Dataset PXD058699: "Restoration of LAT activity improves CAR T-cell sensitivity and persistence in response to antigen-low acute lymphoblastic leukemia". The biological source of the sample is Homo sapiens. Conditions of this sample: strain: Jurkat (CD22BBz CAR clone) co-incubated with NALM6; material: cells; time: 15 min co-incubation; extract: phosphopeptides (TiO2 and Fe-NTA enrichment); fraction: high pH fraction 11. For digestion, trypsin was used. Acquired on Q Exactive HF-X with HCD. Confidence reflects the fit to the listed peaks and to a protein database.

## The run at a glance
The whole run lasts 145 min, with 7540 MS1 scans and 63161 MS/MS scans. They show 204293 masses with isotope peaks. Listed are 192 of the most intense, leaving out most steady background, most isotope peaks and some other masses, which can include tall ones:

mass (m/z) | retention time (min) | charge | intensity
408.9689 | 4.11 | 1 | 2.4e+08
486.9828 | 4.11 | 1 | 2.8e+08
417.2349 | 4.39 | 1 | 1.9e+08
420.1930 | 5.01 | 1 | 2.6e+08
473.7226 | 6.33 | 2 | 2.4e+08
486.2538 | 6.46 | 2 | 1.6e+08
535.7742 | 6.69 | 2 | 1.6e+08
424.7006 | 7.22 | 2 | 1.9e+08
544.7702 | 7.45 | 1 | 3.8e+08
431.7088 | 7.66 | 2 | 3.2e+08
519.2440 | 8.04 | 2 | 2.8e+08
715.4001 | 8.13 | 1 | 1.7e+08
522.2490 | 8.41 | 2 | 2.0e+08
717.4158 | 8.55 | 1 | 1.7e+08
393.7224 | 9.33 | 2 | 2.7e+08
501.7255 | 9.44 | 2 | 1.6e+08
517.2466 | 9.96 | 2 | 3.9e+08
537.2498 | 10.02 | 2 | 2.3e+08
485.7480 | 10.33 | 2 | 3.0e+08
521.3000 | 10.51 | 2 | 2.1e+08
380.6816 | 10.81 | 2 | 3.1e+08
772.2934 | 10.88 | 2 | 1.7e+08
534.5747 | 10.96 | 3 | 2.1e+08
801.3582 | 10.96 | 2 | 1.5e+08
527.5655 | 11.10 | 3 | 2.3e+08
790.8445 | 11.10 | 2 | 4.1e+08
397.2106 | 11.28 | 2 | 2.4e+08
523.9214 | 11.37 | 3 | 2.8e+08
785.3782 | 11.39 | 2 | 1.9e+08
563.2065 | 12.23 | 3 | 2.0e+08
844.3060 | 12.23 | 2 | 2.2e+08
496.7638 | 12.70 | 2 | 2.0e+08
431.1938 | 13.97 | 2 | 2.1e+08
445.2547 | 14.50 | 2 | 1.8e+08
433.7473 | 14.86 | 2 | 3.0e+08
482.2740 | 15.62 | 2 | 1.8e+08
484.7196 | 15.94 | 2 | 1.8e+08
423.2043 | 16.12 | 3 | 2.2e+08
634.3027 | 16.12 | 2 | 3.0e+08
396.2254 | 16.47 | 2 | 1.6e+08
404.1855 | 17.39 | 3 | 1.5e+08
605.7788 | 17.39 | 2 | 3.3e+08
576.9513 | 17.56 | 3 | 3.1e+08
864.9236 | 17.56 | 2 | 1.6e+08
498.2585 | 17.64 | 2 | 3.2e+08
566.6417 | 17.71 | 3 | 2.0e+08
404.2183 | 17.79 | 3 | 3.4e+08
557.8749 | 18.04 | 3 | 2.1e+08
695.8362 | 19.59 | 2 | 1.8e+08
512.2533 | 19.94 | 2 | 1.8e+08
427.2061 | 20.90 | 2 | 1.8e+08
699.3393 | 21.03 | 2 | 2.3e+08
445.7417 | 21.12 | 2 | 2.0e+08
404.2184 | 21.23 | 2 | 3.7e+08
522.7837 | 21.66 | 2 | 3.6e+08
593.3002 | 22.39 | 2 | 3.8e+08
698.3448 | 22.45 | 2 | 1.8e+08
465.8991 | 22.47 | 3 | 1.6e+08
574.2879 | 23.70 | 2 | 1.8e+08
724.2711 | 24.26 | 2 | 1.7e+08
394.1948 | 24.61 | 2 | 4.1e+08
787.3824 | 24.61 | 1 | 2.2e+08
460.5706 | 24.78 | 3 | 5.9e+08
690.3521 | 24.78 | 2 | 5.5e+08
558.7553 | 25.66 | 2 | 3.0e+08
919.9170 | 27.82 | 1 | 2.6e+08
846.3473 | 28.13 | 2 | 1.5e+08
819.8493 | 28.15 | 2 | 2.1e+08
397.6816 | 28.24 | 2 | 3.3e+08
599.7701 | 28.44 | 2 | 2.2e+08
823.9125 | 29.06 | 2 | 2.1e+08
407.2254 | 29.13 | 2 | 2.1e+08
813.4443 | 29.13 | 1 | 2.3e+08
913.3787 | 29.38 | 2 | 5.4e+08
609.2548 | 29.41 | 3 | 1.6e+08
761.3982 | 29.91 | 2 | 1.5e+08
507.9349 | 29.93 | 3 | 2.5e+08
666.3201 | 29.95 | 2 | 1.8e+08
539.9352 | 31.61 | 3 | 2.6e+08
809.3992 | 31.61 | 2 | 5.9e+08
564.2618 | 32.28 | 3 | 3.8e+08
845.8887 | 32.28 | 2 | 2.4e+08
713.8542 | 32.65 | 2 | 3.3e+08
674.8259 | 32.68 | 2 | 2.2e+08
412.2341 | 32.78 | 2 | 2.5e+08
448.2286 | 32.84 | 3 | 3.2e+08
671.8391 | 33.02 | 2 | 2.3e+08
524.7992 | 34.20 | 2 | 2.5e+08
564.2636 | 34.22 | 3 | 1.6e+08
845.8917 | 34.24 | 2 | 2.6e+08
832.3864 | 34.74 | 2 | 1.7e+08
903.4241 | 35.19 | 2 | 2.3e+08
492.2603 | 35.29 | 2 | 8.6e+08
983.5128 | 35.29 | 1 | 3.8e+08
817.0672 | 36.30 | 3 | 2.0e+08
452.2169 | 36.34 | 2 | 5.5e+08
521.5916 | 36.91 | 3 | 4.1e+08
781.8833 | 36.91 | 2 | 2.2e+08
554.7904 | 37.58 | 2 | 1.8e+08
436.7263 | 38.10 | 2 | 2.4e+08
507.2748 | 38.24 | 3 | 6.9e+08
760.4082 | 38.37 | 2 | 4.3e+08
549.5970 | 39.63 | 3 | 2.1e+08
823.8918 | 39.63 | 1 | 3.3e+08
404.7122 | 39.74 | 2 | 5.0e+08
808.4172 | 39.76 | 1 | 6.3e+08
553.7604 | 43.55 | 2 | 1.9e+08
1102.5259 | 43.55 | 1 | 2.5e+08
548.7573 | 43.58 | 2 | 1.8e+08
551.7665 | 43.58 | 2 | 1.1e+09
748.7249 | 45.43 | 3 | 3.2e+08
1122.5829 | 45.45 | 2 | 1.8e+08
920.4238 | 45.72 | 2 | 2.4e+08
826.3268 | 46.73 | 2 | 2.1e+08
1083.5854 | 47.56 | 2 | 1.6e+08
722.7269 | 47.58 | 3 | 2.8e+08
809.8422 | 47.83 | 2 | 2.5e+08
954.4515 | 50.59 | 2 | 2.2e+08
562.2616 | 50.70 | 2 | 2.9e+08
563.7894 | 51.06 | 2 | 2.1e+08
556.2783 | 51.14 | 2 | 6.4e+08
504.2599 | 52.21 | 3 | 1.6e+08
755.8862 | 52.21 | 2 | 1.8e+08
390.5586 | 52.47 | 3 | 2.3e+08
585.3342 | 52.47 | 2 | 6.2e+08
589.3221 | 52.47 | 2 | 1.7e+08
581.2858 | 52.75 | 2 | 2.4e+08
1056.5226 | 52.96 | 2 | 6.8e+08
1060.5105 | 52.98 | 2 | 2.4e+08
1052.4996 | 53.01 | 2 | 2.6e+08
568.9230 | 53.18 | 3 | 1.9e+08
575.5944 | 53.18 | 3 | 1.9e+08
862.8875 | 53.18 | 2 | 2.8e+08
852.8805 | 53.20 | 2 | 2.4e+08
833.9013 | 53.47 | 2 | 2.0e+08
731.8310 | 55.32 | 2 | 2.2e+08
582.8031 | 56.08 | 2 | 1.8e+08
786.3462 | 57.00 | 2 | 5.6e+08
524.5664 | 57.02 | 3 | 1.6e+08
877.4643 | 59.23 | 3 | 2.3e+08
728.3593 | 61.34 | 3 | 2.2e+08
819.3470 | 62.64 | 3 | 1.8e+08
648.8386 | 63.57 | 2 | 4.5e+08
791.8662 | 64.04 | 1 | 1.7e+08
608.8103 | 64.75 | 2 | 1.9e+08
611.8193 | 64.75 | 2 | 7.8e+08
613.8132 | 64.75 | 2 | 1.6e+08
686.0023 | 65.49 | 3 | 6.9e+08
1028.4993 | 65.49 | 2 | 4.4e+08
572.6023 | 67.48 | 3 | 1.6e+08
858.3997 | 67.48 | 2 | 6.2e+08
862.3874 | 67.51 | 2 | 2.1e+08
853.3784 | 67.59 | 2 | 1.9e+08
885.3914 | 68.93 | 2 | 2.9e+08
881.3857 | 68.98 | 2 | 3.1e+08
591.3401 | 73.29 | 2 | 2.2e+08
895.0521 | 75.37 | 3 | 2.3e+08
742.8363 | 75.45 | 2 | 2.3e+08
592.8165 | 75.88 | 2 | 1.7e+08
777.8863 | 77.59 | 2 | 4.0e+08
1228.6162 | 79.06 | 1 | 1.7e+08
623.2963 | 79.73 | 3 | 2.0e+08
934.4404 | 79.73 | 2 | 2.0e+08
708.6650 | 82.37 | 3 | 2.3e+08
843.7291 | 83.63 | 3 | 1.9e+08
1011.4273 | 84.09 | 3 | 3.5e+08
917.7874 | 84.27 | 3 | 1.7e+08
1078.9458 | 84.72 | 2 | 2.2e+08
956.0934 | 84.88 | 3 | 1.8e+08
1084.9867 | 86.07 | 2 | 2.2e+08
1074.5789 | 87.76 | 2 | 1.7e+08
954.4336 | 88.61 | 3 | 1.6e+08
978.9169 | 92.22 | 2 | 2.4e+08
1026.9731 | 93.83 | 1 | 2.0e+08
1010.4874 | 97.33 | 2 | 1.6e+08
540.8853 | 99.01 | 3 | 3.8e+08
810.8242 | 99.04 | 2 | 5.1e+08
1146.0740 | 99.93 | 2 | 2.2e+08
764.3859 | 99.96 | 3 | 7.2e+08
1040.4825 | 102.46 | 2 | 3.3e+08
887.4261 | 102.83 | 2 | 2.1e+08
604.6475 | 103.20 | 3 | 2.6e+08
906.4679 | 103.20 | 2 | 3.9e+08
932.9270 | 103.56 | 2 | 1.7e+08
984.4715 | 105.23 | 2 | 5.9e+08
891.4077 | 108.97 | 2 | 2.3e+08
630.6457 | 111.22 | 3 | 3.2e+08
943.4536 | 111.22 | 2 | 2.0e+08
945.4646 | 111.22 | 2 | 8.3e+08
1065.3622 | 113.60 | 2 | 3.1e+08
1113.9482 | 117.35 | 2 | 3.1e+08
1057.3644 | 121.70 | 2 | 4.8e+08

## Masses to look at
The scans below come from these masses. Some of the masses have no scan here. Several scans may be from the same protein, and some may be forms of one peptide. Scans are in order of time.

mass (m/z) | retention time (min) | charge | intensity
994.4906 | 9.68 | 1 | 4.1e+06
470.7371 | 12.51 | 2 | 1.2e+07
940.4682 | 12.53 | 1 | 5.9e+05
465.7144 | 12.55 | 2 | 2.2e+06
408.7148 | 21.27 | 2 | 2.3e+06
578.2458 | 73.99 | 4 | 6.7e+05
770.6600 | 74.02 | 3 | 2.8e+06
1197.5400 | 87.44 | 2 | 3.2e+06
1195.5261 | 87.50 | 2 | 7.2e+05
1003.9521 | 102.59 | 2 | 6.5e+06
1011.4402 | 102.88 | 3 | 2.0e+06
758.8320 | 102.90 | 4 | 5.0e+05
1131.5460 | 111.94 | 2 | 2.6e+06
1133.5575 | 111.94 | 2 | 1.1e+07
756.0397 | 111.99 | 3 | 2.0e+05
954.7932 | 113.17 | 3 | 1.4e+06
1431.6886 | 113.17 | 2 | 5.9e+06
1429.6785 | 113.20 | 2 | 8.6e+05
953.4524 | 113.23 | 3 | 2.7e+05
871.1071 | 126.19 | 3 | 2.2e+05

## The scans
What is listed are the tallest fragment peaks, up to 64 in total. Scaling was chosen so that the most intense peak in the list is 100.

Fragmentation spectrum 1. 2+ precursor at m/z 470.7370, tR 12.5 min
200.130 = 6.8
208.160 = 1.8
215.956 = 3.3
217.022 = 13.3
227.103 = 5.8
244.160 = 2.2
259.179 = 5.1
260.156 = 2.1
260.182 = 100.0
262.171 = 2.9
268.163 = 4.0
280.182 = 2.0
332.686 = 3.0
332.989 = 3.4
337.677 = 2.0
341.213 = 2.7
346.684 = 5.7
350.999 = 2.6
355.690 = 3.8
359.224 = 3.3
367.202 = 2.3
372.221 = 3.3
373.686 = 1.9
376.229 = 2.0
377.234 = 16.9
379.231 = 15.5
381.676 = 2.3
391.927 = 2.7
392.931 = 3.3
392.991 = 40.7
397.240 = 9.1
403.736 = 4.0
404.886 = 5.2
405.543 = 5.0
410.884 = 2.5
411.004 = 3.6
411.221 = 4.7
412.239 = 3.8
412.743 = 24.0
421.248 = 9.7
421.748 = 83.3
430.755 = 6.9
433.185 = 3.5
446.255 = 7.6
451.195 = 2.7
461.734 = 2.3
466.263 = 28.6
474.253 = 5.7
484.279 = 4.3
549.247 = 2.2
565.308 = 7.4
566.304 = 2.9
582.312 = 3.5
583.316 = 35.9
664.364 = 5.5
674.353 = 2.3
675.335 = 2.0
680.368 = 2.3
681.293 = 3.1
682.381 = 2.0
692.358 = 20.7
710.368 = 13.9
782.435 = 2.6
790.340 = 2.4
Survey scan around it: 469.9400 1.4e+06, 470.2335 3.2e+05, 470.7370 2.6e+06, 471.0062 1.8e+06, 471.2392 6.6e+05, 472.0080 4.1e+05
Proposed peptide: R(+6)PHS(ph)PEK(+4) - very high, 99%
Protein: Nuclear cap-binding protein subunit 3 (NCBP3, Q53F19)
Annotated peaks: 260.182 [b2], 421.748 [precursor-H3PO4++], 583.316 [y5-H3PO4], 466.263 [b4-H3PO4], 692.358 [b6-H3PO4], 377.234 [y3], 379.231 [b3-H2O], 397.240 [b3], 446.255 [y4-H3PO4], 227.103 [PE internal], 346.684 [b6-H3PO4++], 359.224 [y3-H2O], 681.293 [y5], 262.171 [y2-H2O], 790.340 [b6], 461.734 [precursor-H2O++], 680.368 [y6-H3PO4], 280.182 [y2]

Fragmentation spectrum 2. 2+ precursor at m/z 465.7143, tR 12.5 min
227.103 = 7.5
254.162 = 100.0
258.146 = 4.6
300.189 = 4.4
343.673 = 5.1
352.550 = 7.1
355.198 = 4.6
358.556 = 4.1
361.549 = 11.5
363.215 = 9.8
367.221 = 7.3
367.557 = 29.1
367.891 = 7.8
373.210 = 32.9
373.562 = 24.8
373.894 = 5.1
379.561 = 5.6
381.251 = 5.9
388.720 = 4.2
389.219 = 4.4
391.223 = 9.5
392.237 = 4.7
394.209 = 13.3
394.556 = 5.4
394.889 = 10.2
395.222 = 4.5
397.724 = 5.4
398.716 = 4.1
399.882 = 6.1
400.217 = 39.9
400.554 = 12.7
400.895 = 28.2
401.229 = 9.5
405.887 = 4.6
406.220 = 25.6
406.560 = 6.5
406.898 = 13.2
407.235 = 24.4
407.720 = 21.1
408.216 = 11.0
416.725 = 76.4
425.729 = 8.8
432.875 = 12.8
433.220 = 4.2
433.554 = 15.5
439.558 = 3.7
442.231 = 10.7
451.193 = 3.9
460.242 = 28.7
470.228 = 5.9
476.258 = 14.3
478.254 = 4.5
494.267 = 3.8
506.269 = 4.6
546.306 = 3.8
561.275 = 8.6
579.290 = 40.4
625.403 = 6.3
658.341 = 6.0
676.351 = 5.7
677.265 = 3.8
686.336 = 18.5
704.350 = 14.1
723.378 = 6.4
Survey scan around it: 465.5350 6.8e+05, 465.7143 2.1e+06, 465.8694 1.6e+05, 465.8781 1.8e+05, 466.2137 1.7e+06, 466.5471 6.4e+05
Proposed peptide: RPHS(ph)PEK - very high, 99%
Protein: Nuclear cap-binding protein subunit 3 (NCBP3, Q53F19)
Annotated peaks: 254.162 [b2], 416.725 [precursor-H3PO4++], 579.290 [y5-H3PO4], 373.210 [y3], 460.242 [b4-H3PO4], 686.336 [b6-H3PO4], 442.231 [y4-H3PO4], 391.223 [b3], 676.351 [y6-H3PO4], 343.673 [b6-H3PO4++], 258.146 [y2-H2O], 355.198 [y3-H2O], 677.265 [y5]

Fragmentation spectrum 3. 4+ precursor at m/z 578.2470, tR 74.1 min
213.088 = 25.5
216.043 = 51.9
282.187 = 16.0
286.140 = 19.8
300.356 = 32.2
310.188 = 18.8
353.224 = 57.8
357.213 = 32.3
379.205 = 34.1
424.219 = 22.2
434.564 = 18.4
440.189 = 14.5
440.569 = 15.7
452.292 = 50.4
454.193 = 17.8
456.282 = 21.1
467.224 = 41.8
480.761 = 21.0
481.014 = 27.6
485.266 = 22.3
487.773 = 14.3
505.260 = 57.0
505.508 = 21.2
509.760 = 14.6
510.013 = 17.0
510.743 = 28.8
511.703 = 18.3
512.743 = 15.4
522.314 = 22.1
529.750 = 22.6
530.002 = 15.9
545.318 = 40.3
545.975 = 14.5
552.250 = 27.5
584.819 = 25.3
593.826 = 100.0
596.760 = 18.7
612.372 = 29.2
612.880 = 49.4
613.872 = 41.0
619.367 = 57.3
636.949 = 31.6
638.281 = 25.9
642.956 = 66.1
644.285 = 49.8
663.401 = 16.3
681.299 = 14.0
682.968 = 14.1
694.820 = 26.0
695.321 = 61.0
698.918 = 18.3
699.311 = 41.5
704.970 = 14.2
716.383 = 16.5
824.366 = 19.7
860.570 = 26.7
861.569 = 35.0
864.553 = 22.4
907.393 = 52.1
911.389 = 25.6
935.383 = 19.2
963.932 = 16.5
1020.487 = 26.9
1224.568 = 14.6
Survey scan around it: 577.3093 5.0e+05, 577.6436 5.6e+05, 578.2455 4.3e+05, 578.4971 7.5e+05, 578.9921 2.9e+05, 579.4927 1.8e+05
Proposed peptide: VADPDHDHTGFLT(ph)EY(ph)VATR(+6) - high, 95%
Protein: Mitogen-activated protein kinase 1 (MAPK1, P28482)
Annotated peaks: 695.321 [y5], 353.224 [y3], 907.393 [y7-H3PO4], 216.043 [immonium Y(ph)], 452.292 [y4], 644.285 [b12-H2O++], 510.743 [y8-H3PO4++], 1020.487 [y8-H3PO4], 694.820 [b13-H3PO4++], 286.140 [b3], 824.366 [y6], 596.760 [b11++], 963.932 [y16-H3PO4++], 282.187 [y2], 1224.568 [y10-H3PO4]

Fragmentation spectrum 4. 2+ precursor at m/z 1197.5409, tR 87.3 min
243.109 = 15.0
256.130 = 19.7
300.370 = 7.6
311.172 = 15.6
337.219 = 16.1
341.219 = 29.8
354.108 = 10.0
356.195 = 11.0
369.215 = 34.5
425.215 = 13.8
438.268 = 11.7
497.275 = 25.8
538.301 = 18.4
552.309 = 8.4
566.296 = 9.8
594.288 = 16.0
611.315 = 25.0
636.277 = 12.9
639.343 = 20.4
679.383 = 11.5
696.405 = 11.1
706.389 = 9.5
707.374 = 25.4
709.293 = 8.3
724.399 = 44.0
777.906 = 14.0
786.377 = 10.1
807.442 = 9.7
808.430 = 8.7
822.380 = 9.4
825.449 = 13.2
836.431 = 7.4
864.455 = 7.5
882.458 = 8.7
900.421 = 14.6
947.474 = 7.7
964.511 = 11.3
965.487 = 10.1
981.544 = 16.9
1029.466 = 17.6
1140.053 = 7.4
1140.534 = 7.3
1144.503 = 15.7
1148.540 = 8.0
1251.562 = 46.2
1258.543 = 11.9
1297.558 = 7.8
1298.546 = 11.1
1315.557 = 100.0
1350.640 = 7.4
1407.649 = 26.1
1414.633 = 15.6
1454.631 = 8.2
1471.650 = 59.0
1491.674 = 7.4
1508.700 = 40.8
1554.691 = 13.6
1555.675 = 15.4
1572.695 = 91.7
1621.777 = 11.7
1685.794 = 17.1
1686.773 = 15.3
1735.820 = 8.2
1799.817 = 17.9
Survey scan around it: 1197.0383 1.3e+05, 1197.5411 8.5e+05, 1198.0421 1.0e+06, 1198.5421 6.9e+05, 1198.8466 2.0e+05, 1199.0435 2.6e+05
Proposed peptide: SVS(ph)IQNITGVGNDENM(ox)SNTWK(+4) - moderate, 70% or S(ph)VSIQNITGVGNDENM(ox)SNTWK(+4) - very low, 30%
Localization is not certain.
Protein: A-kinase anchor protein 13 (AKAP13, Q12802)
Annotated peaks for the leading candidate: 1315.557 [y11], 1572.695 [y14], 1471.650 [y13], 1251.562 [y11-CH4SO], 724.399 [b7-H3PO4], 1508.700 [y14-CH4SO], 369.215 [b4-H3PO4], 1407.649 [y13-CH4SO], 497.275 [b5-H3PO4], 611.315 [b6-H3PO4], 639.343 [y5], 256.130 [b3-H3PO4], 1799.817 [y16], 1029.466 [y8], 1685.794 [y15], 981.544 [b10-H3PO4], 337.219 [y2], 1144.503 [y9], 1414.633 [y12], 1555.675 [y14-NH3], 243.109 [QN internal], 900.421 [y7], 1554.691 [y14-H2O], 825.449 [b8-H3PO4], 1258.543 [y10], 1621.777 [y15-CH4SO], 438.268 [y3], 1298.546 [y11-NH3], 356.195 [IQN internal], 786.377 [y6], 354.108 [b3], 822.380 [b7], 552.309 [y4], 709.293 [b6], 1454.631 [y13-NH3], 1735.820 [y16-CH4SO], 1148.540 [precursor-H3PO4++], 1297.558 [y11-H2O]

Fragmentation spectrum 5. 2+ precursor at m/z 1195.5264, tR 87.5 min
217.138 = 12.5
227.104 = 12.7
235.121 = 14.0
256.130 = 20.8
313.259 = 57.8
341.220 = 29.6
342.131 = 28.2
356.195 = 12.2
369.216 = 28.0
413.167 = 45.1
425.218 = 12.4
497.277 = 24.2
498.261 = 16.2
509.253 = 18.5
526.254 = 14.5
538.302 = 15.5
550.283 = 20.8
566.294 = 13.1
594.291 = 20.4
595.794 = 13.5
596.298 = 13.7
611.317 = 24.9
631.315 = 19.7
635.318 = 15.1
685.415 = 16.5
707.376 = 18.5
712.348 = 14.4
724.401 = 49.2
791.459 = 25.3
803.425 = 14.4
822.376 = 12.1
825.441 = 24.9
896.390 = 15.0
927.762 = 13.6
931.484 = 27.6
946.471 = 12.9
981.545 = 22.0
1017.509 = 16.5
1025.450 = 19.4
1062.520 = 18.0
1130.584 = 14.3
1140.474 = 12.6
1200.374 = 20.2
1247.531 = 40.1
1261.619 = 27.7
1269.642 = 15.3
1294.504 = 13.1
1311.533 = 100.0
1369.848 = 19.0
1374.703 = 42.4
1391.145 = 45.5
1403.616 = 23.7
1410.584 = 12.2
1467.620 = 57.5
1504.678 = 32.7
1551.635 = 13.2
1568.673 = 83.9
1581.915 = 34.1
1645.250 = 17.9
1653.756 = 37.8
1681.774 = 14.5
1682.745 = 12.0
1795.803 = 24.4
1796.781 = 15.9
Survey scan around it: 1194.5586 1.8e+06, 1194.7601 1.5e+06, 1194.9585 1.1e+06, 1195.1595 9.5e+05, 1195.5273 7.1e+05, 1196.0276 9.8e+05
Proposed peptide: S(ph)VSIQNITGVGNDENM(ox)SNTWK - moderate, 80% or SVS(ph)IQNITGVGNDENM(ox)SNTWK - very low, 20%
Localization is not certain.
Protein: A-kinase anchor protein 13 (AKAP13, Q12802)
Annotated peaks for the leading candidate: 1311.533 [y11], 1568.673 [y14], 1467.620 [y13], 724.401 [b7-H3PO4], 1247.531 [y11-CH4SO], 1504.678 [y14-CH4SO], 369.216 [b4-H3PO4], 611.317 [b6-H3PO4], 825.441 [b8-H3PO4], 1795.803 [y16], 497.277 [b5-H3PO4], 981.545 [b10-H3PO4], 256.130 [b3-H3PO4], 1025.450 [y8], 635.318 [y5], 896.390 [y7], 1681.774 [y15], 1551.635 [y14-NH3], 1294.504 [y11-NH3], 1140.474 [y9], 1410.584 [y12], 356.195 [IQN internal], 822.376 [b7]

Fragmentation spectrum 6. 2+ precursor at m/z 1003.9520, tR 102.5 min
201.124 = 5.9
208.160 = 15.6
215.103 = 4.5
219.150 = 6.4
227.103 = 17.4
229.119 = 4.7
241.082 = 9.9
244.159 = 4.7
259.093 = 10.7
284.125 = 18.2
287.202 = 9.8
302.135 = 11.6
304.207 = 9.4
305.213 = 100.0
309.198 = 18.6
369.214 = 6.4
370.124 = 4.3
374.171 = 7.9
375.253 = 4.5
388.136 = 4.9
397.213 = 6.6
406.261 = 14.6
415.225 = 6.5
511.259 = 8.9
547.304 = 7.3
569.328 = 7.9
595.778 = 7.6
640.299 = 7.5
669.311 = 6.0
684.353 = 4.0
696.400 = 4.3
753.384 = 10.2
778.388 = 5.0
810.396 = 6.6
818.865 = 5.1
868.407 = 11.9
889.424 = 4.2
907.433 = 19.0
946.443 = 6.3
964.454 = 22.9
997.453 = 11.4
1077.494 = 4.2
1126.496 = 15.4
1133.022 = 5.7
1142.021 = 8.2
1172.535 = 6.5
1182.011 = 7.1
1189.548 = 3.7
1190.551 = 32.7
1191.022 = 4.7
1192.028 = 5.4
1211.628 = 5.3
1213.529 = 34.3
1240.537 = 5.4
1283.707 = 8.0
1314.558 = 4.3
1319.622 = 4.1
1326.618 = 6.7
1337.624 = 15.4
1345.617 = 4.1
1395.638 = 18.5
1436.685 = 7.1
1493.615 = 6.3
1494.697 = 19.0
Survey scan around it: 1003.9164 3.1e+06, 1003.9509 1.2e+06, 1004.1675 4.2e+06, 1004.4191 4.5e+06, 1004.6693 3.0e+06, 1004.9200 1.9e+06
Proposed peptide: VDSLVS(ph)LSEEDLESDQR(+6) - very high, 99%
Protein: A-kinase anchor protein 13 (AKAP13, Q12802)
Annotated peaks: 1213.529 [y10], 1494.697 [y13-H3PO4], 309.198 [y2], 1395.638 [y12-H3PO4], 284.125 [b3-H2O], 1126.496 [y9], 868.407 [y7], 302.135 [b3], 997.453 [y8], 753.384 [y6], 511.259 [y4], 640.299 [y5], 1326.618 [y11], 397.213 [b4-H2O], 415.225 [b4], 1493.615 [y12], 215.103 [b2], 696.400 [b7-H3PO4]

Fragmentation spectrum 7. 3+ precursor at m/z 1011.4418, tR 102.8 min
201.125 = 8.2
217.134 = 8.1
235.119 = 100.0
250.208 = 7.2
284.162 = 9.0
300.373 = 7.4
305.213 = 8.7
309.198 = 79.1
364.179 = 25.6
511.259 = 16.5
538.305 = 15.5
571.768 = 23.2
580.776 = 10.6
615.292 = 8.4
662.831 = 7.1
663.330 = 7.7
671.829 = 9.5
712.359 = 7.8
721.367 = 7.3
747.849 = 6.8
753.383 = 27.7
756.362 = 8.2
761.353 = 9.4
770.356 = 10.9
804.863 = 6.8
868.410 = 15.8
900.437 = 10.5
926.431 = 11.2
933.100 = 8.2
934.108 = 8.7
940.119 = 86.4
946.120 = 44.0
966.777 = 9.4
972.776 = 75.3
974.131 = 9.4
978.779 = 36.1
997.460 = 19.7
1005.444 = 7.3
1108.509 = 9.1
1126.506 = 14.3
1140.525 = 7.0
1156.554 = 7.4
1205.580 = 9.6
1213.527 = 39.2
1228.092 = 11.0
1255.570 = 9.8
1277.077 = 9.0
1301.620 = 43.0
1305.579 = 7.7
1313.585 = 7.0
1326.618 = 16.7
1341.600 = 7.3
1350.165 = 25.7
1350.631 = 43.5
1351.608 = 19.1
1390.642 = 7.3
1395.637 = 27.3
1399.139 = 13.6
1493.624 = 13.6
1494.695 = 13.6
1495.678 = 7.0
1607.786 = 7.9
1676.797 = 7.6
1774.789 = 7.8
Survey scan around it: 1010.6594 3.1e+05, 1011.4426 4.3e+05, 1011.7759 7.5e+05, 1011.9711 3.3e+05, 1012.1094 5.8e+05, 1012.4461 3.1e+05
Against scan 6, the neutral mass is about 1025.41 Da heavier. The peaks in common include that scan's y4, y6, y7, y8, y9, y10, y11 and y12.
Proposed peptide: HPFSGEER(+6)VDS(ph)LVS(ph)LSEEDLESDQR(+6) - moderate, 80% or HPFS(ph)GEER(+6)VDSLVS(ph)LSEEDLESDQR(+6) - very low, 20%
Localization is not certain.
Protein: A-kinase anchor protein 13 (AKAP13, Q12802)
Annotated peaks for the leading candidate: 235.119 [b2], 309.198 [y2], 1350.631 [y23-H3PO4++], 1213.527 [y10], 978.779 [precursor-H3PO4+++], 753.383 [y6], 1395.637 [y12-H3PO4], 364.179 [b3-H2O], 571.768 [b10-H2O++], 997.460 [y8], 1326.618 [y11], 511.259 [y4], 868.410 [y7], 1126.506 [y9], 1399.139 [y24-H3PO4++], 1493.624 [y12], 1494.695 [y13-H3PO4], 770.356 [b13++], 580.776 [b10++], 671.829 [b12-H3PO4++], 761.353 [b13-H2O++], 1277.077 [y22-H3PO4++], 615.292 [b11-H3PO4++], 201.125 [LS internal], 1607.786 [y14-H3PO4], 1774.789 [y15-H3PO4], 721.367 [b13-H3PO4++], 1005.444 [precursor-H2O+++], 1313.585 [b23-H3PO4++], 1140.525 [y19-H3PO4++], 804.863 [b14-H3PO4++], 747.849 [y13-H3PO4++]

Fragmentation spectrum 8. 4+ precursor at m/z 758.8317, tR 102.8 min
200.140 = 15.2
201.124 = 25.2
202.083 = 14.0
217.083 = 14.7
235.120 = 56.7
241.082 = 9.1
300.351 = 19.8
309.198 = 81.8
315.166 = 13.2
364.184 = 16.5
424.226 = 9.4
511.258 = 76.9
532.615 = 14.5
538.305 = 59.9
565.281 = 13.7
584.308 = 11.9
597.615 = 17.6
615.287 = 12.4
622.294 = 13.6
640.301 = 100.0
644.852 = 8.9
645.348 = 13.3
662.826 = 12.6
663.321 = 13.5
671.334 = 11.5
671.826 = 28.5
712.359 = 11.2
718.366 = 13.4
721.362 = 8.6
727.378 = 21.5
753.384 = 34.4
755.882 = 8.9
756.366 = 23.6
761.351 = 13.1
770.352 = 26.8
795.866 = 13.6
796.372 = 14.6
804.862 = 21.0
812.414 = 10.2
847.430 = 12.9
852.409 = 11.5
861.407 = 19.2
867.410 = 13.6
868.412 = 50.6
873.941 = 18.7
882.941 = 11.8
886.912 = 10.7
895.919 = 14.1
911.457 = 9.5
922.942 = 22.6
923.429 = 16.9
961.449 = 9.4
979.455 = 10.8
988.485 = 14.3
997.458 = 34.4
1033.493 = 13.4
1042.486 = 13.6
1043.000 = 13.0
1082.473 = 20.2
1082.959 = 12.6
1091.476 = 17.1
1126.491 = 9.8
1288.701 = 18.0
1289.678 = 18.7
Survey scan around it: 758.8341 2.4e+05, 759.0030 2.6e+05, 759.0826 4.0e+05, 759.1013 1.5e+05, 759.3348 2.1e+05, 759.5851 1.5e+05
Against scan 6, this peptide measures about 1025.41 Da heavier. Recurring here: that scan's y2, y4, y5, y6, y7, y8 and y9.
Proposed peptide: HPFS(ph)GEER(+6)VDSLVS(ph)LSEEDLESDQR(+6) - low, 55% or HPFSGEER(+6)VDS(ph)LVS(ph)LSEEDLESDQR(+6) - low, 40%
Localization is not certain.
Protein: A-kinase anchor protein 13 (AKAP13, Q12802)
Annotated peaks for the leading candidate: 640.301 [y5], 309.198 [y2], 511.258 [y4], 235.120 [b2], 868.412 [y7], 997.458 [y8], 753.384 [y6], 671.826 [b12-H3PO4++], 770.352 [b13++], 201.124 [SL internal], 804.862 [b14-H3PO4++], 861.407 [b15-H3PO4++], 1091.476 [b19-H3PO4++], 217.083 [SE internal], 622.294 [y5-H2O], 761.351 [b13-H2O++], 1082.959 [b18++], 615.287 [b11-H3PO4++], 1126.491 [y9], 424.226 [y3], 721.362 [b13-H3PO4++]

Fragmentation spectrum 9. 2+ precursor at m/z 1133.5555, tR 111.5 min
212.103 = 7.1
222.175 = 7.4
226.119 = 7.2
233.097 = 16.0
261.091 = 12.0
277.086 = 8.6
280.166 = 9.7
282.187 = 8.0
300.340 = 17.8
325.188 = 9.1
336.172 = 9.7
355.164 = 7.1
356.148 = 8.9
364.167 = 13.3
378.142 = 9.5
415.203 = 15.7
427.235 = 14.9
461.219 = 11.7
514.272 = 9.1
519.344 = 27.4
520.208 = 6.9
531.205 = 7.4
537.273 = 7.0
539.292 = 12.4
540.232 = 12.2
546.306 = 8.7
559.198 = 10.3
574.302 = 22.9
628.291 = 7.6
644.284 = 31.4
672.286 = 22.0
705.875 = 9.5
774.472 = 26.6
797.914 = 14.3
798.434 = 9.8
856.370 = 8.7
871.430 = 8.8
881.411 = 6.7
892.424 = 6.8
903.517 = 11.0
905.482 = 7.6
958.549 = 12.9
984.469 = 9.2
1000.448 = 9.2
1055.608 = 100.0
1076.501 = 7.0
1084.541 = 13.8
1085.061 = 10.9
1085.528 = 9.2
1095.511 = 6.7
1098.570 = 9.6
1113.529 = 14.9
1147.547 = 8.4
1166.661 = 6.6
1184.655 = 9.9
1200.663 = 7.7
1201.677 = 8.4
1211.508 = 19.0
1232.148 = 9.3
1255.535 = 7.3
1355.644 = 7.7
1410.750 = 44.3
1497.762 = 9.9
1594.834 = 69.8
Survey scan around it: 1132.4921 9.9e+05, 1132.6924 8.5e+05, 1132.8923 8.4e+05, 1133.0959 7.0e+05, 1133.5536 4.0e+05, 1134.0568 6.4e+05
Proposed peptide: IPS(ph)FFPSPEEPPSPSAPSIAK(+4) - very high, 99%
Protein: A-kinase anchor protein 13 (AKAP13, Q12802)
Annotated peaks: 1055.608 [y11], 1594.834 [y16], 1410.750 [y14], 644.284 [a5], 519.344 [y5], 774.472 [y8], 574.302 [b5-H3PO4], 672.286 [b5], 1211.508 [b10], 1113.529 [b10-H3PO4], 427.235 [b4-H3PO4], 797.914 [y16++], 958.549 [y10], 540.232 [PSPEE internal], 559.198 [PS(ph)FF internal], 1497.762 [y15], 1184.655 [y12], 280.166 [b3-H3PO4], 705.875 [y14++], 378.142 [b3], 984.469 [b9-H3PO4], 356.148 [PEE internal], 856.370 [b7], 222.175 [y2], 537.273 [PPSPSA internal]

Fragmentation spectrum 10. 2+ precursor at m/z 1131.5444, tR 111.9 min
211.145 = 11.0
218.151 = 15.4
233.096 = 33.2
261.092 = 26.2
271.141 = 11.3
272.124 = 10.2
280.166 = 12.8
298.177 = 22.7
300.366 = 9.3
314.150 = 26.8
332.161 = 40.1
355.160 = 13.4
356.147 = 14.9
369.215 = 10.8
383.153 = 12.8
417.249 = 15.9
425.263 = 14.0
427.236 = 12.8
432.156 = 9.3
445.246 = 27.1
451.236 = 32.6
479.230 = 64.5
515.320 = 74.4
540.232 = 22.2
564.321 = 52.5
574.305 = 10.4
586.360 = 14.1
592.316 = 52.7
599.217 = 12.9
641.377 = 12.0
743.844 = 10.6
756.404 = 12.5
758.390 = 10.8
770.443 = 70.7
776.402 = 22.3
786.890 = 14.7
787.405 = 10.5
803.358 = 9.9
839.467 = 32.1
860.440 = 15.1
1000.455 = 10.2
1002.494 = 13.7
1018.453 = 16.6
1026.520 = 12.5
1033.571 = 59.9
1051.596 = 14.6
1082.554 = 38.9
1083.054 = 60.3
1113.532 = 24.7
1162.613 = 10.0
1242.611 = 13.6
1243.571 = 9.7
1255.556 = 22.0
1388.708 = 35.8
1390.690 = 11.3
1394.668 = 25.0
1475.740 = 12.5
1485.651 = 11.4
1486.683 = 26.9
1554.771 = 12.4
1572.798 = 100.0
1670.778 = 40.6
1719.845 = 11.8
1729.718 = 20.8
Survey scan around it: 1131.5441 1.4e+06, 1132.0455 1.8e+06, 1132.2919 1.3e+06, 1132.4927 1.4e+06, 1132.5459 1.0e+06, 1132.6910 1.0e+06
Compared with scan 9, this peptide measures about 4.02 Da lighter. Moved by the same mass: that scan's y2 to 218.151, y5 to 515.320, y8 to 770.443.
Proposed peptide: IPSFFPSPEEPPS(ph)PSAPSIAK - very high, 99%
Protein: A-kinase anchor protein 13 (AKAP13, Q12802)
Annotated peaks: 1572.798 [y16-H3PO4], 515.320 [y5], 770.443 [y8], 479.230 [PSFF internal], 1083.054 [precursor-H3PO4++ iso1], 1033.571 [y11-H3PO4], 592.316 [b5], 564.321 [a5], 1670.778 [y16], 332.161 [PSF internal], 1082.554 [precursor-H3PO4++], 1388.708 [y14-H3PO4], 839.467 [y9-H3PO4], 445.246 [b4], 1486.683 [y14], 314.150 [PSF-H2O internal], 1394.668 [b13-H3PO4], 1113.532 [b10-H2O], 298.177 [b3], 776.402 [b7], 540.232 [PSPEE internal], 417.249 [a4], 218.151 [y2], 860.440 [y17-H3PO4++], 356.147 [PEE internal], 786.890 [y16-H3PO4++], 586.360 [y6], 1002.494 [b9], 427.236 [b4-H2O], 280.166 [b3-H2O], 1475.740 [y15-H3PO4], 1719.845 [y17-H3PO4], 211.145 [b2], 369.215 [APSI internal], 758.390 [b7-H2O], 743.844 [y14++], 574.305 [b5-H2O], 1162.613 [y12-H3PO4], 1243.571 [y12-NH3]

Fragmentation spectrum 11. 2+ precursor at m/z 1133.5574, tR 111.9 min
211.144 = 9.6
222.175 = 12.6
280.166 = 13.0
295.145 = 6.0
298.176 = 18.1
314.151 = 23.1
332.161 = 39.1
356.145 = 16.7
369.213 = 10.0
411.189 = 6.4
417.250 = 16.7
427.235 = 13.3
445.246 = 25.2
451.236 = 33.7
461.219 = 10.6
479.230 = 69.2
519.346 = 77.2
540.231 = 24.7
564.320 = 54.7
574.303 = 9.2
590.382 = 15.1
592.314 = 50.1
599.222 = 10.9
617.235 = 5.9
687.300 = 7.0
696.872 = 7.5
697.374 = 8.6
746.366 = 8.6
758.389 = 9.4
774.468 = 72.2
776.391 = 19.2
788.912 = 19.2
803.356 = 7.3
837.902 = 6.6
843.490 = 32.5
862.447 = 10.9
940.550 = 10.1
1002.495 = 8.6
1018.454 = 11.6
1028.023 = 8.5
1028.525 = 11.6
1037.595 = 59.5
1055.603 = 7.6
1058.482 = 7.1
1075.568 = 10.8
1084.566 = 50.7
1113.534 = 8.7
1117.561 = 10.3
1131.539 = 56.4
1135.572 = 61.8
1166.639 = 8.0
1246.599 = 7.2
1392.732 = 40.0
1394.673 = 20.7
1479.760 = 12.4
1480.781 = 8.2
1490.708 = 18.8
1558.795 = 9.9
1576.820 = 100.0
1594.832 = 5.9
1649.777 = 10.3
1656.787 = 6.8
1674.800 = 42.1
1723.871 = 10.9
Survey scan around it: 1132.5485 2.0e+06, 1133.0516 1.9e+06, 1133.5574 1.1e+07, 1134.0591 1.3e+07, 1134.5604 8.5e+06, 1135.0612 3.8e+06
Same precursor as scan 9 and at about the same time. A modification may sit on another residue here, which would move the fragments between the two sites. The peaks in common include that scan's y2, y5 and y8.
Proposed peptide: IPSFFPSPEEPPS(ph)PSAPSIAK(+4) - very high, 99%
Protein: A-kinase anchor protein 13 (AKAP13, Q12802)
Annotated peaks: 1576.820 [y16-H3PO4], 519.346 [y5], 774.468 [y8], 479.230 [PSFF internal], 1135.572 [y11], 1037.595 [y11-H3PO4], 1131.539 [b10], 564.320 [a5], 1084.566 [precursor-H3PO4++], 592.314 [b5], 1674.800 [y16], 1392.732 [y14-H3PO4], 332.161 [PSF internal], 843.490 [y9-H3PO4], 445.246 [b4], 540.231 [PSPEE internal], 314.151 [PSF-H2O internal], 1394.673 [b13-H3PO4], 776.391 [b7], 788.912 [y16-H3PO4++], 1490.708 [y14], 298.176 [b3], 417.250 [a4], 356.145 [PEE internal], 590.382 [y6], 427.235 [b4-H2O], 280.166 [b3-H2O], 222.175 [y2], 1479.760 [y15-H3PO4], 1028.525 [y20-H3PO4++ iso1], 862.447 [y17-H3PO4++], 1117.561 [y11-H2O], 1649.777 [b16-H3PO4], 940.550 [y10-H3PO4], 369.213 [APSI internal], 211.144 [b2], 758.389 [b7-H2O], 574.303 [b5-H2O], 1113.534 [b10-H2O], 697.374 [y14-H3PO4++ iso1], 1002.495 [b9], 1028.023 [y20-H3PO4++], 1166.639 [y12-H3PO4], 696.872 [y14-H3PO4++], 1246.599 [y12-H2O], 1656.787 [y16-H2O], 837.902 [y16++], 411.189 [PSPE internal], 295.145 [FF internal], 617.235 [PPS(ph)PSA internal]

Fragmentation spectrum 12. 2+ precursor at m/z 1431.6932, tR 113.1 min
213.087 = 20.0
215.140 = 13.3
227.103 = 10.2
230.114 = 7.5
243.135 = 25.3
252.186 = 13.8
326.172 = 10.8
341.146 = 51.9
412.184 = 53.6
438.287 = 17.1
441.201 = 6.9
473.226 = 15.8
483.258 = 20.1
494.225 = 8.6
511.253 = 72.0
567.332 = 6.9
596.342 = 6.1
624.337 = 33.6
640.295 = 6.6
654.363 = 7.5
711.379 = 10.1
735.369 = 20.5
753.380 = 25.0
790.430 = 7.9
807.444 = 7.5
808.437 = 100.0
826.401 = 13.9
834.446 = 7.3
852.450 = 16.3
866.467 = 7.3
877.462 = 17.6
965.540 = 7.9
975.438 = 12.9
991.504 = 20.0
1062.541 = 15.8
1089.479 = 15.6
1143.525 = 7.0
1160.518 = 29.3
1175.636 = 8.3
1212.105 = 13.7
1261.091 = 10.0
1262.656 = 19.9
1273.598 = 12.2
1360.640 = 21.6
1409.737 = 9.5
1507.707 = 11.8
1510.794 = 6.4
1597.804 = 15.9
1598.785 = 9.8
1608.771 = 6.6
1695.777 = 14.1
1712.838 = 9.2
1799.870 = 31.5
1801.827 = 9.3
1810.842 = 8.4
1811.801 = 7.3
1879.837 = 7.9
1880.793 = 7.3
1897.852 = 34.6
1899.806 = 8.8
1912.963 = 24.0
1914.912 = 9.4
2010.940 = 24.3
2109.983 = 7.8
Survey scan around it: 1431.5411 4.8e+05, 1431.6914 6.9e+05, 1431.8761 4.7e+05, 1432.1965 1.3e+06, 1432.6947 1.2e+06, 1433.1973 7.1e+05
Proposed peptide: ELVPDQAVISDSTFSLANS(ph)PGSESVTK(+4) - very high, 99%
Protein: A-kinase anchor protein 13 (AKAP13, Q12802)
Annotated peaks: 808.437 [y8], 511.253 [PDQAV internal], 412.184 [PDQA internal], 341.146 [PDQ internal], 1897.852 [y18], 624.337 [PDQAVI internal], 1799.870 [y18-H3PO4], 1160.518 [y11], 243.135 [b2], 753.380 [b7], 2010.940 [y19], 1912.963 [y19-H3PO4], 1360.640 [y13], 735.369 [b7-H2O], 991.504 [y10-H3PO4], 213.087 [PD internal], 1262.656 [y13-H3PO4], 877.462 [y9-H3PO4], 438.287 [y4], 852.450 [b8], 1597.804 [y16-H3PO4], 1062.541 [y11-H3PO4], 1089.479 [y10], 1695.777 [y16], 252.186 [y2], 1212.105 [y24-H3PO4++], 215.140 [a2], 975.438 [y9], 1273.598 [y12], 1507.707 [y14], 711.379 [y7], 1261.091 [y24++], 1409.737 [y14-H3PO4], 1712.838 [y17-H3PO4], 1175.636 [y12-H3PO4], 790.430 [y8-H2O], 1879.837 [y18-H2O], 965.540 [b9], 2109.983 [y20], 654.363 [y6], 834.446 [b8-H2O], 567.332 [y5], 1608.771 [y15]

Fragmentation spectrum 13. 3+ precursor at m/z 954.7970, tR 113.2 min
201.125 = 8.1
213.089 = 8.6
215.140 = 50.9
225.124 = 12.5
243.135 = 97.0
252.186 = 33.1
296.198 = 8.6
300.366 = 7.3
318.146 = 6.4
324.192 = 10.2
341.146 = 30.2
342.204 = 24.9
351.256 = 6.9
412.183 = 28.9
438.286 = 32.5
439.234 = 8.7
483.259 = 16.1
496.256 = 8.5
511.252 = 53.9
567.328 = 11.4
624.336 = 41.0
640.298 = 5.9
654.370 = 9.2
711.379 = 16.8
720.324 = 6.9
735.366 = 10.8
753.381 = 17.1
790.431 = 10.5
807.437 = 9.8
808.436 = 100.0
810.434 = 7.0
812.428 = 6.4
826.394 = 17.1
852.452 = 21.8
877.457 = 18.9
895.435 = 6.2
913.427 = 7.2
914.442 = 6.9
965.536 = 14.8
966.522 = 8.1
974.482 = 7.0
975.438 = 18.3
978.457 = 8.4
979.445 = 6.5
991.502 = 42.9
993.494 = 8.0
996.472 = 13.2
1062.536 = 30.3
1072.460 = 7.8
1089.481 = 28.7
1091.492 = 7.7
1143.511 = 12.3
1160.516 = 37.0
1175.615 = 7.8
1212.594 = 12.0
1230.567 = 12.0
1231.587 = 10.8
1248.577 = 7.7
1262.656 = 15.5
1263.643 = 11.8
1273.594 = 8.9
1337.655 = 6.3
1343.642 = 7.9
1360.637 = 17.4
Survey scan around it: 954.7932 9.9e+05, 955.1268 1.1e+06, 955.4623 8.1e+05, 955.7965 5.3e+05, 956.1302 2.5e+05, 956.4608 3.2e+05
The same neutral mass as scan 12, in a different charge state and at about the same time. Recurring here: scan 12's y6, y7, y8, y9, y10, y11, y12 and y13.
Proposed peptide: ELVPDQAVISDSTFSLANS(ph)PGSESVTK(+4) - very high, 99%
Protein: A-kinase anchor protein 13 (AKAP13, Q12802)
Annotated peaks: 808.436 [y8], 243.135 [b2], 511.252 [PDQAV internal], 215.140 [a2], 991.502 [y10-H3PO4], 624.336 [PDQAVI internal], 1160.516 [y11], 252.186 [y2], 438.286 [y4], 1062.536 [y11-H3PO4], 341.146 [PDQ internal], 412.183 [PDQA internal], 1089.481 [y10], 342.204 [b3], 852.452 [b8], 877.457 [y9-H3PO4], 975.438 [y9], 1360.637 [y13], 753.381 [b7], 711.379 [y7], 1262.656 [y13-H3PO4], 965.536 [b9], 225.124 [b2-H2O], 567.328 [y5], 735.366 [b7-H2O], 790.431 [y8-H2O], 324.192 [b3-H2O], 654.370 [y6], 1273.594 [y12], 439.234 [y9-H3PO4++], 213.089 [PD internal], 496.256 [y10-H3PO4++], 201.125 [IS internal], 1175.615 [y12-H3PO4], 1072.460 [y10-NH3], 351.256 [y3], 1337.655 [b13-H2O]

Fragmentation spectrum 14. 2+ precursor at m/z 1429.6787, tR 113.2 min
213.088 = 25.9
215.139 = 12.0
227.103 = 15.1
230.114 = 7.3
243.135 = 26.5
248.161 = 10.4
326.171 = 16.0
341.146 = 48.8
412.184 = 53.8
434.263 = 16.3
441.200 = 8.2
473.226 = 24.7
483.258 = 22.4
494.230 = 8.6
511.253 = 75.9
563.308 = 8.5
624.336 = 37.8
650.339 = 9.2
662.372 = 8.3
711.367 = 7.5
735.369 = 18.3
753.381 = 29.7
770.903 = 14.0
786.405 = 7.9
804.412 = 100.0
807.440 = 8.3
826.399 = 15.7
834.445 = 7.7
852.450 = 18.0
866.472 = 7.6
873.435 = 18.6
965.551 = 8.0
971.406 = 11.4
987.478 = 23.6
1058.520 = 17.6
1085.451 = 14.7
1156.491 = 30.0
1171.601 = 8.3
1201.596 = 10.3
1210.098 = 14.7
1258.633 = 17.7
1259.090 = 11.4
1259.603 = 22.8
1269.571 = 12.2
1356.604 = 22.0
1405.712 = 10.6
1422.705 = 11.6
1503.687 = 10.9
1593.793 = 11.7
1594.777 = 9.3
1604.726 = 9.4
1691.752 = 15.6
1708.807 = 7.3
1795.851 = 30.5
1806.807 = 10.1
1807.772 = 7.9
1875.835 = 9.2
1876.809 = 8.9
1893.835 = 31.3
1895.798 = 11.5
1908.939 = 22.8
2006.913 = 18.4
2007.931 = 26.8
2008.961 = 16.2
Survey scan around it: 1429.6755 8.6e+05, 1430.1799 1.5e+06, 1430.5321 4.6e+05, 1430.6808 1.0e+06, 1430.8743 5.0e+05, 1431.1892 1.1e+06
Against scan 13, this peptide measures about 4.03 Da lighter. Shared peaks include scan 13's b2, b7 and b8. Shifted by that mass: that scan's y2 to 248.161, y4 to 434.263, y5 to 563.308, y6 to 650.339, y8 to 804.412.
Proposed peptide: ELVPDQAVISDSTFSLANS(ph)PGSESVTK - very high, 99%
Protein: A-kinase anchor protein 13 (AKAP13, Q12802)
Annotated peaks: 804.412 [y8], 511.253 [PDQAV internal], 412.184 [PDQA internal], 341.146 [PDQ internal], 624.336 [PDQAVI internal], 1893.835 [y18], 1795.851 [y18-H3PO4], 1156.491 [y11], 753.381 [b7], 2007.931 [y19 iso1], 243.135 [b2], 213.088 [PD internal], 987.478 [y10-H3PO4], 1908.939 [y19-H3PO4], 1259.603 [y25-H3PO4++], 1356.604 [y13], 873.435 [y9-H3PO4], 2006.913 [y19], 735.369 [b7-H2O], 852.450 [b8], 1258.633 [y13-H3PO4], 1058.520 [y11-H3PO4], 434.263 [y4], 1691.752 [y16], 1085.451 [y10], 1210.098 [y24-H3PO4++], 1269.571 [y12], 215.139 [a2], 1593.793 [y16-H3PO4], 971.406 [y9], 1259.090 [y24++], 1503.687 [y14], 1405.712 [y14-H3PO4], 248.161 [y2], 1806.807 [y17], 1604.726 [y15], 650.339 [y6], 1875.835 [y18-H2O], 1876.809 [y18-NH3], 563.308 [y5], 1171.601 [y12-H3PO4], 786.405 [y8-H2O], 834.445 [b8-H2O], 1708.807 [y17-H3PO4]

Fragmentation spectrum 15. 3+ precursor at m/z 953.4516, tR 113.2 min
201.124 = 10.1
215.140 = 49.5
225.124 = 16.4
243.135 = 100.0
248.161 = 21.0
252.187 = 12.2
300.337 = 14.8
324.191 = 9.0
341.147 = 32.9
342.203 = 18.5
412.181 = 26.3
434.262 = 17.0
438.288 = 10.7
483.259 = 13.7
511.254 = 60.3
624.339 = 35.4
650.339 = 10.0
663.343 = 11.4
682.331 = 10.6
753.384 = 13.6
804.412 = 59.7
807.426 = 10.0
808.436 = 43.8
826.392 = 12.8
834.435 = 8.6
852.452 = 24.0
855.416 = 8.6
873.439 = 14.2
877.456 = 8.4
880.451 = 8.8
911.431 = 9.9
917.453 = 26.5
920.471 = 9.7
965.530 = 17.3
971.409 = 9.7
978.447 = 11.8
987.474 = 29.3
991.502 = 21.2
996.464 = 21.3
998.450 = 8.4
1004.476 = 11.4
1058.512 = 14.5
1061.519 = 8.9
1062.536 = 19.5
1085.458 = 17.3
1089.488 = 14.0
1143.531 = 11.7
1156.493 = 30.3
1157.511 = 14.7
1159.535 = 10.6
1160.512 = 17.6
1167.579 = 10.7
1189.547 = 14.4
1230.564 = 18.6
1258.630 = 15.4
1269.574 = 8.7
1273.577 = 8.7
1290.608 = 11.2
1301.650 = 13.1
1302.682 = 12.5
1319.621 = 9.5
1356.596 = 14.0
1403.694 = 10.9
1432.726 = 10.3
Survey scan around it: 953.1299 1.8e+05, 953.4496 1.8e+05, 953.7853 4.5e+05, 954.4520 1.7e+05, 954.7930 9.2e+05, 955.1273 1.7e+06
The same neutral mass as scan 14, in a different charge state and at about the same time. The peaks in common include that scan's y4, y6, y8, y9, y10, y11, y12 and y13.
Proposed peptide: ELVPDQAVISDSTFSLANS(ph)PGSESVTK - very high, 99%
Protein: A-kinase anchor protein 13 (AKAP13, Q12802)
Annotated peaks: 243.135 [b2], 511.254 [PDQAV internal], 804.412 [y8], 215.140 [a2], 624.339 [PDQAVI internal], 341.147 [PDQ internal], 1156.493 [y11], 987.474 [y10-H3PO4], 412.181 [PDQA internal], 852.452 [b8], 248.161 [y2], 342.203 [b3], 965.530 [b9], 1085.458 [y10], 434.262 [y4], 225.124 [b2-H2O], 1258.630 [y13-H3PO4], 1058.512 [y11-H3PO4], 873.439 [y9-H3PO4], 1356.596 [y13], 753.384 [b7], 1167.579 [b11], 201.124 [IS internal], 650.339 [y6], 971.409 [y9], 324.191 [b3-H2O], 1269.574 [y12], 834.435 [b8-H2O]

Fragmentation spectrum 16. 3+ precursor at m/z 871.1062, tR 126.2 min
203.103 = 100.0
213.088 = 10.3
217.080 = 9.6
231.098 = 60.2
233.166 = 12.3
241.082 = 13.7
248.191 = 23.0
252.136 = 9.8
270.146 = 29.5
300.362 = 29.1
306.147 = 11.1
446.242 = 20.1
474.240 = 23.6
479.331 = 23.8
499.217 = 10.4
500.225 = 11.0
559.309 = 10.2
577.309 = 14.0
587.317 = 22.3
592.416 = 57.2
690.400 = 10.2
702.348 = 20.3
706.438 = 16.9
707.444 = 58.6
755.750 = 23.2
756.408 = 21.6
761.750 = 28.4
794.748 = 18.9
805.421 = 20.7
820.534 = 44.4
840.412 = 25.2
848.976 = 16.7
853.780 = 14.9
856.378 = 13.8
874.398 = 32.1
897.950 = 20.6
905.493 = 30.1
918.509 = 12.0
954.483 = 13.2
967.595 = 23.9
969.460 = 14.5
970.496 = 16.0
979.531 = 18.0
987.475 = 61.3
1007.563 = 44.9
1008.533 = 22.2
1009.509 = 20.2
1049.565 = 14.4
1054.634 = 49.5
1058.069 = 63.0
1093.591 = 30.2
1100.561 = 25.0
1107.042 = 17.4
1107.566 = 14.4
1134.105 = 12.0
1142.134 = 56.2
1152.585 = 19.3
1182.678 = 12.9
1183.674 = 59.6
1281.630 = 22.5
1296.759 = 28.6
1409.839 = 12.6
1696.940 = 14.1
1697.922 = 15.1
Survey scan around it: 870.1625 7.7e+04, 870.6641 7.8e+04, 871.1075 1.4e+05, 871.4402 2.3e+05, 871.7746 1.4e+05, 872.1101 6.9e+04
Proposed peptide: TEPATGFIDGDLIESFLDIS(ph)R(+6)PK(+4) - very high, 99%
Protein: DNA damage-binding protein 1 (DDB1, Q16531)
Annotated peaks: 203.103 [a2], 1058.069 [y19-H3PO4++], 231.098 [b2], 1183.674 [y10-H3PO4], 707.444 [y6-H3PO4], 592.416 [y5-H3PO4], 1142.134 [y21-H3PO4++], 1054.634 [y9-H3PO4], 1007.563 [y18-H3PO4++], 820.534 [y7-H3PO4], 1093.591 [y20-H3PO4++], 905.493 [y16-H3PO4++], 270.146 [PAT internal], 1296.759 [y11-H3PO4], 967.595 [y8-H3PO4], 479.331 [y4-H3PO4], 248.191 [y2], 1281.630 [y10], 587.317 [PATGFI internal], 805.421 [y6], 897.950 [y15++], 1152.585 [y9], 1107.042 [y19++], 848.976 [y15-H3PO4++], 1696.940 [y15-H3PO4], 577.309 [y4], 954.483 [y16++], 1409.839 [y12-H3PO4], 918.509 [y7], 306.147 [TGF internal], 213.088 [b2-H2O], 690.400 [y5], 559.309 [y4-H2O], 252.136 [PAT-H2O internal], 217.080 [ES internal]

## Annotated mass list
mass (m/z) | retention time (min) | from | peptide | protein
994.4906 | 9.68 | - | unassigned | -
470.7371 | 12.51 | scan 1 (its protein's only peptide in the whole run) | R(+6)PHS(ph)PEK(+4) | NCBP3 (rests on one peptide)
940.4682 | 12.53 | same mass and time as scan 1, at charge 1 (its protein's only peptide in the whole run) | R(+6)PHS(ph)PEK(+4) | NCBP3 (rests on one peptide)
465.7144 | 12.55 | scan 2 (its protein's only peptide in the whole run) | RPHS(ph)PEK | NCBP3 (rests on one peptide)
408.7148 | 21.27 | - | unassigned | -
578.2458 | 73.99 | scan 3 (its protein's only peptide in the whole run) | VADPDHDHTGFLT(ph)EY(ph)VATR(+6) | MAPK1 (rests on one peptide)
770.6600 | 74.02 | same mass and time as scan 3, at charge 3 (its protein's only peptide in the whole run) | VADPDHDHTGFLT(ph)EY(ph)VATR(+6) | MAPK1 (rests on one peptide)
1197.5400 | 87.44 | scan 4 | SVS(ph)IQNITGVGNDENM(ox)SNTWK(+4) (site uncertain) | AKAP13
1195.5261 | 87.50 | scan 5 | S(ph)VSIQNITGVGNDENM(ox)SNTWK (site uncertain) | AKAP13
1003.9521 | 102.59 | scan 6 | VDSLVS(ph)LSEEDLESDQR(+6) | AKAP13
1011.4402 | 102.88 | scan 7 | HPFSGEER(+6)VDS(ph)LVS(ph)LSEEDLESDQR(+6) (site uncertain) | AKAP13
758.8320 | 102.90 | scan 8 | HPFS(ph)GEER(+6)VDSLVS(ph)LSEEDLESDQR(+6) (site uncertain) | AKAP13
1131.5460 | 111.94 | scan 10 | IPSFFPSPEEPPS(ph)PSAPSIAK | AKAP13
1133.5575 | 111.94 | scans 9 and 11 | IPS(ph)FFPSPEEPPSPSAPSIAK(+4) | AKAP13
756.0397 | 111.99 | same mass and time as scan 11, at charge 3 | IPSFFPSPEEPPS(ph)PSAPSIAK(+4) | AKAP13
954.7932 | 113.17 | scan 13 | ELVPDQAVISDSTFSLANS(ph)PGSESVTK(+4) | AKAP13
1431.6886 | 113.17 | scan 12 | ELVPDQAVISDSTFSLANS(ph)PGSESVTK(+4) | AKAP13
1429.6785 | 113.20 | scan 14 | ELVPDQAVISDSTFSLANS(ph)PGSESVTK | AKAP13
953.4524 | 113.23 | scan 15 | ELVPDQAVISDSTFSLANS(ph)PGSESVTK | AKAP13
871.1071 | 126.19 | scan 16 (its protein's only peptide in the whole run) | TEPATGFIDGDLIESFLDIS(ph)R(+6)PK(+4) | DDB1 (rests on one peptide)

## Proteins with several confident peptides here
- Scans 4, 5, 6, 7, 8, 9, 10, 11, 12, 13, 14 and 15: 5 peptides of A-kinase anchor protein 13 (AKAP13, Q12802). These scans cover residues 772-798, 1632-1656, 1904-1924 and 2697-2717 of its 2813 residues.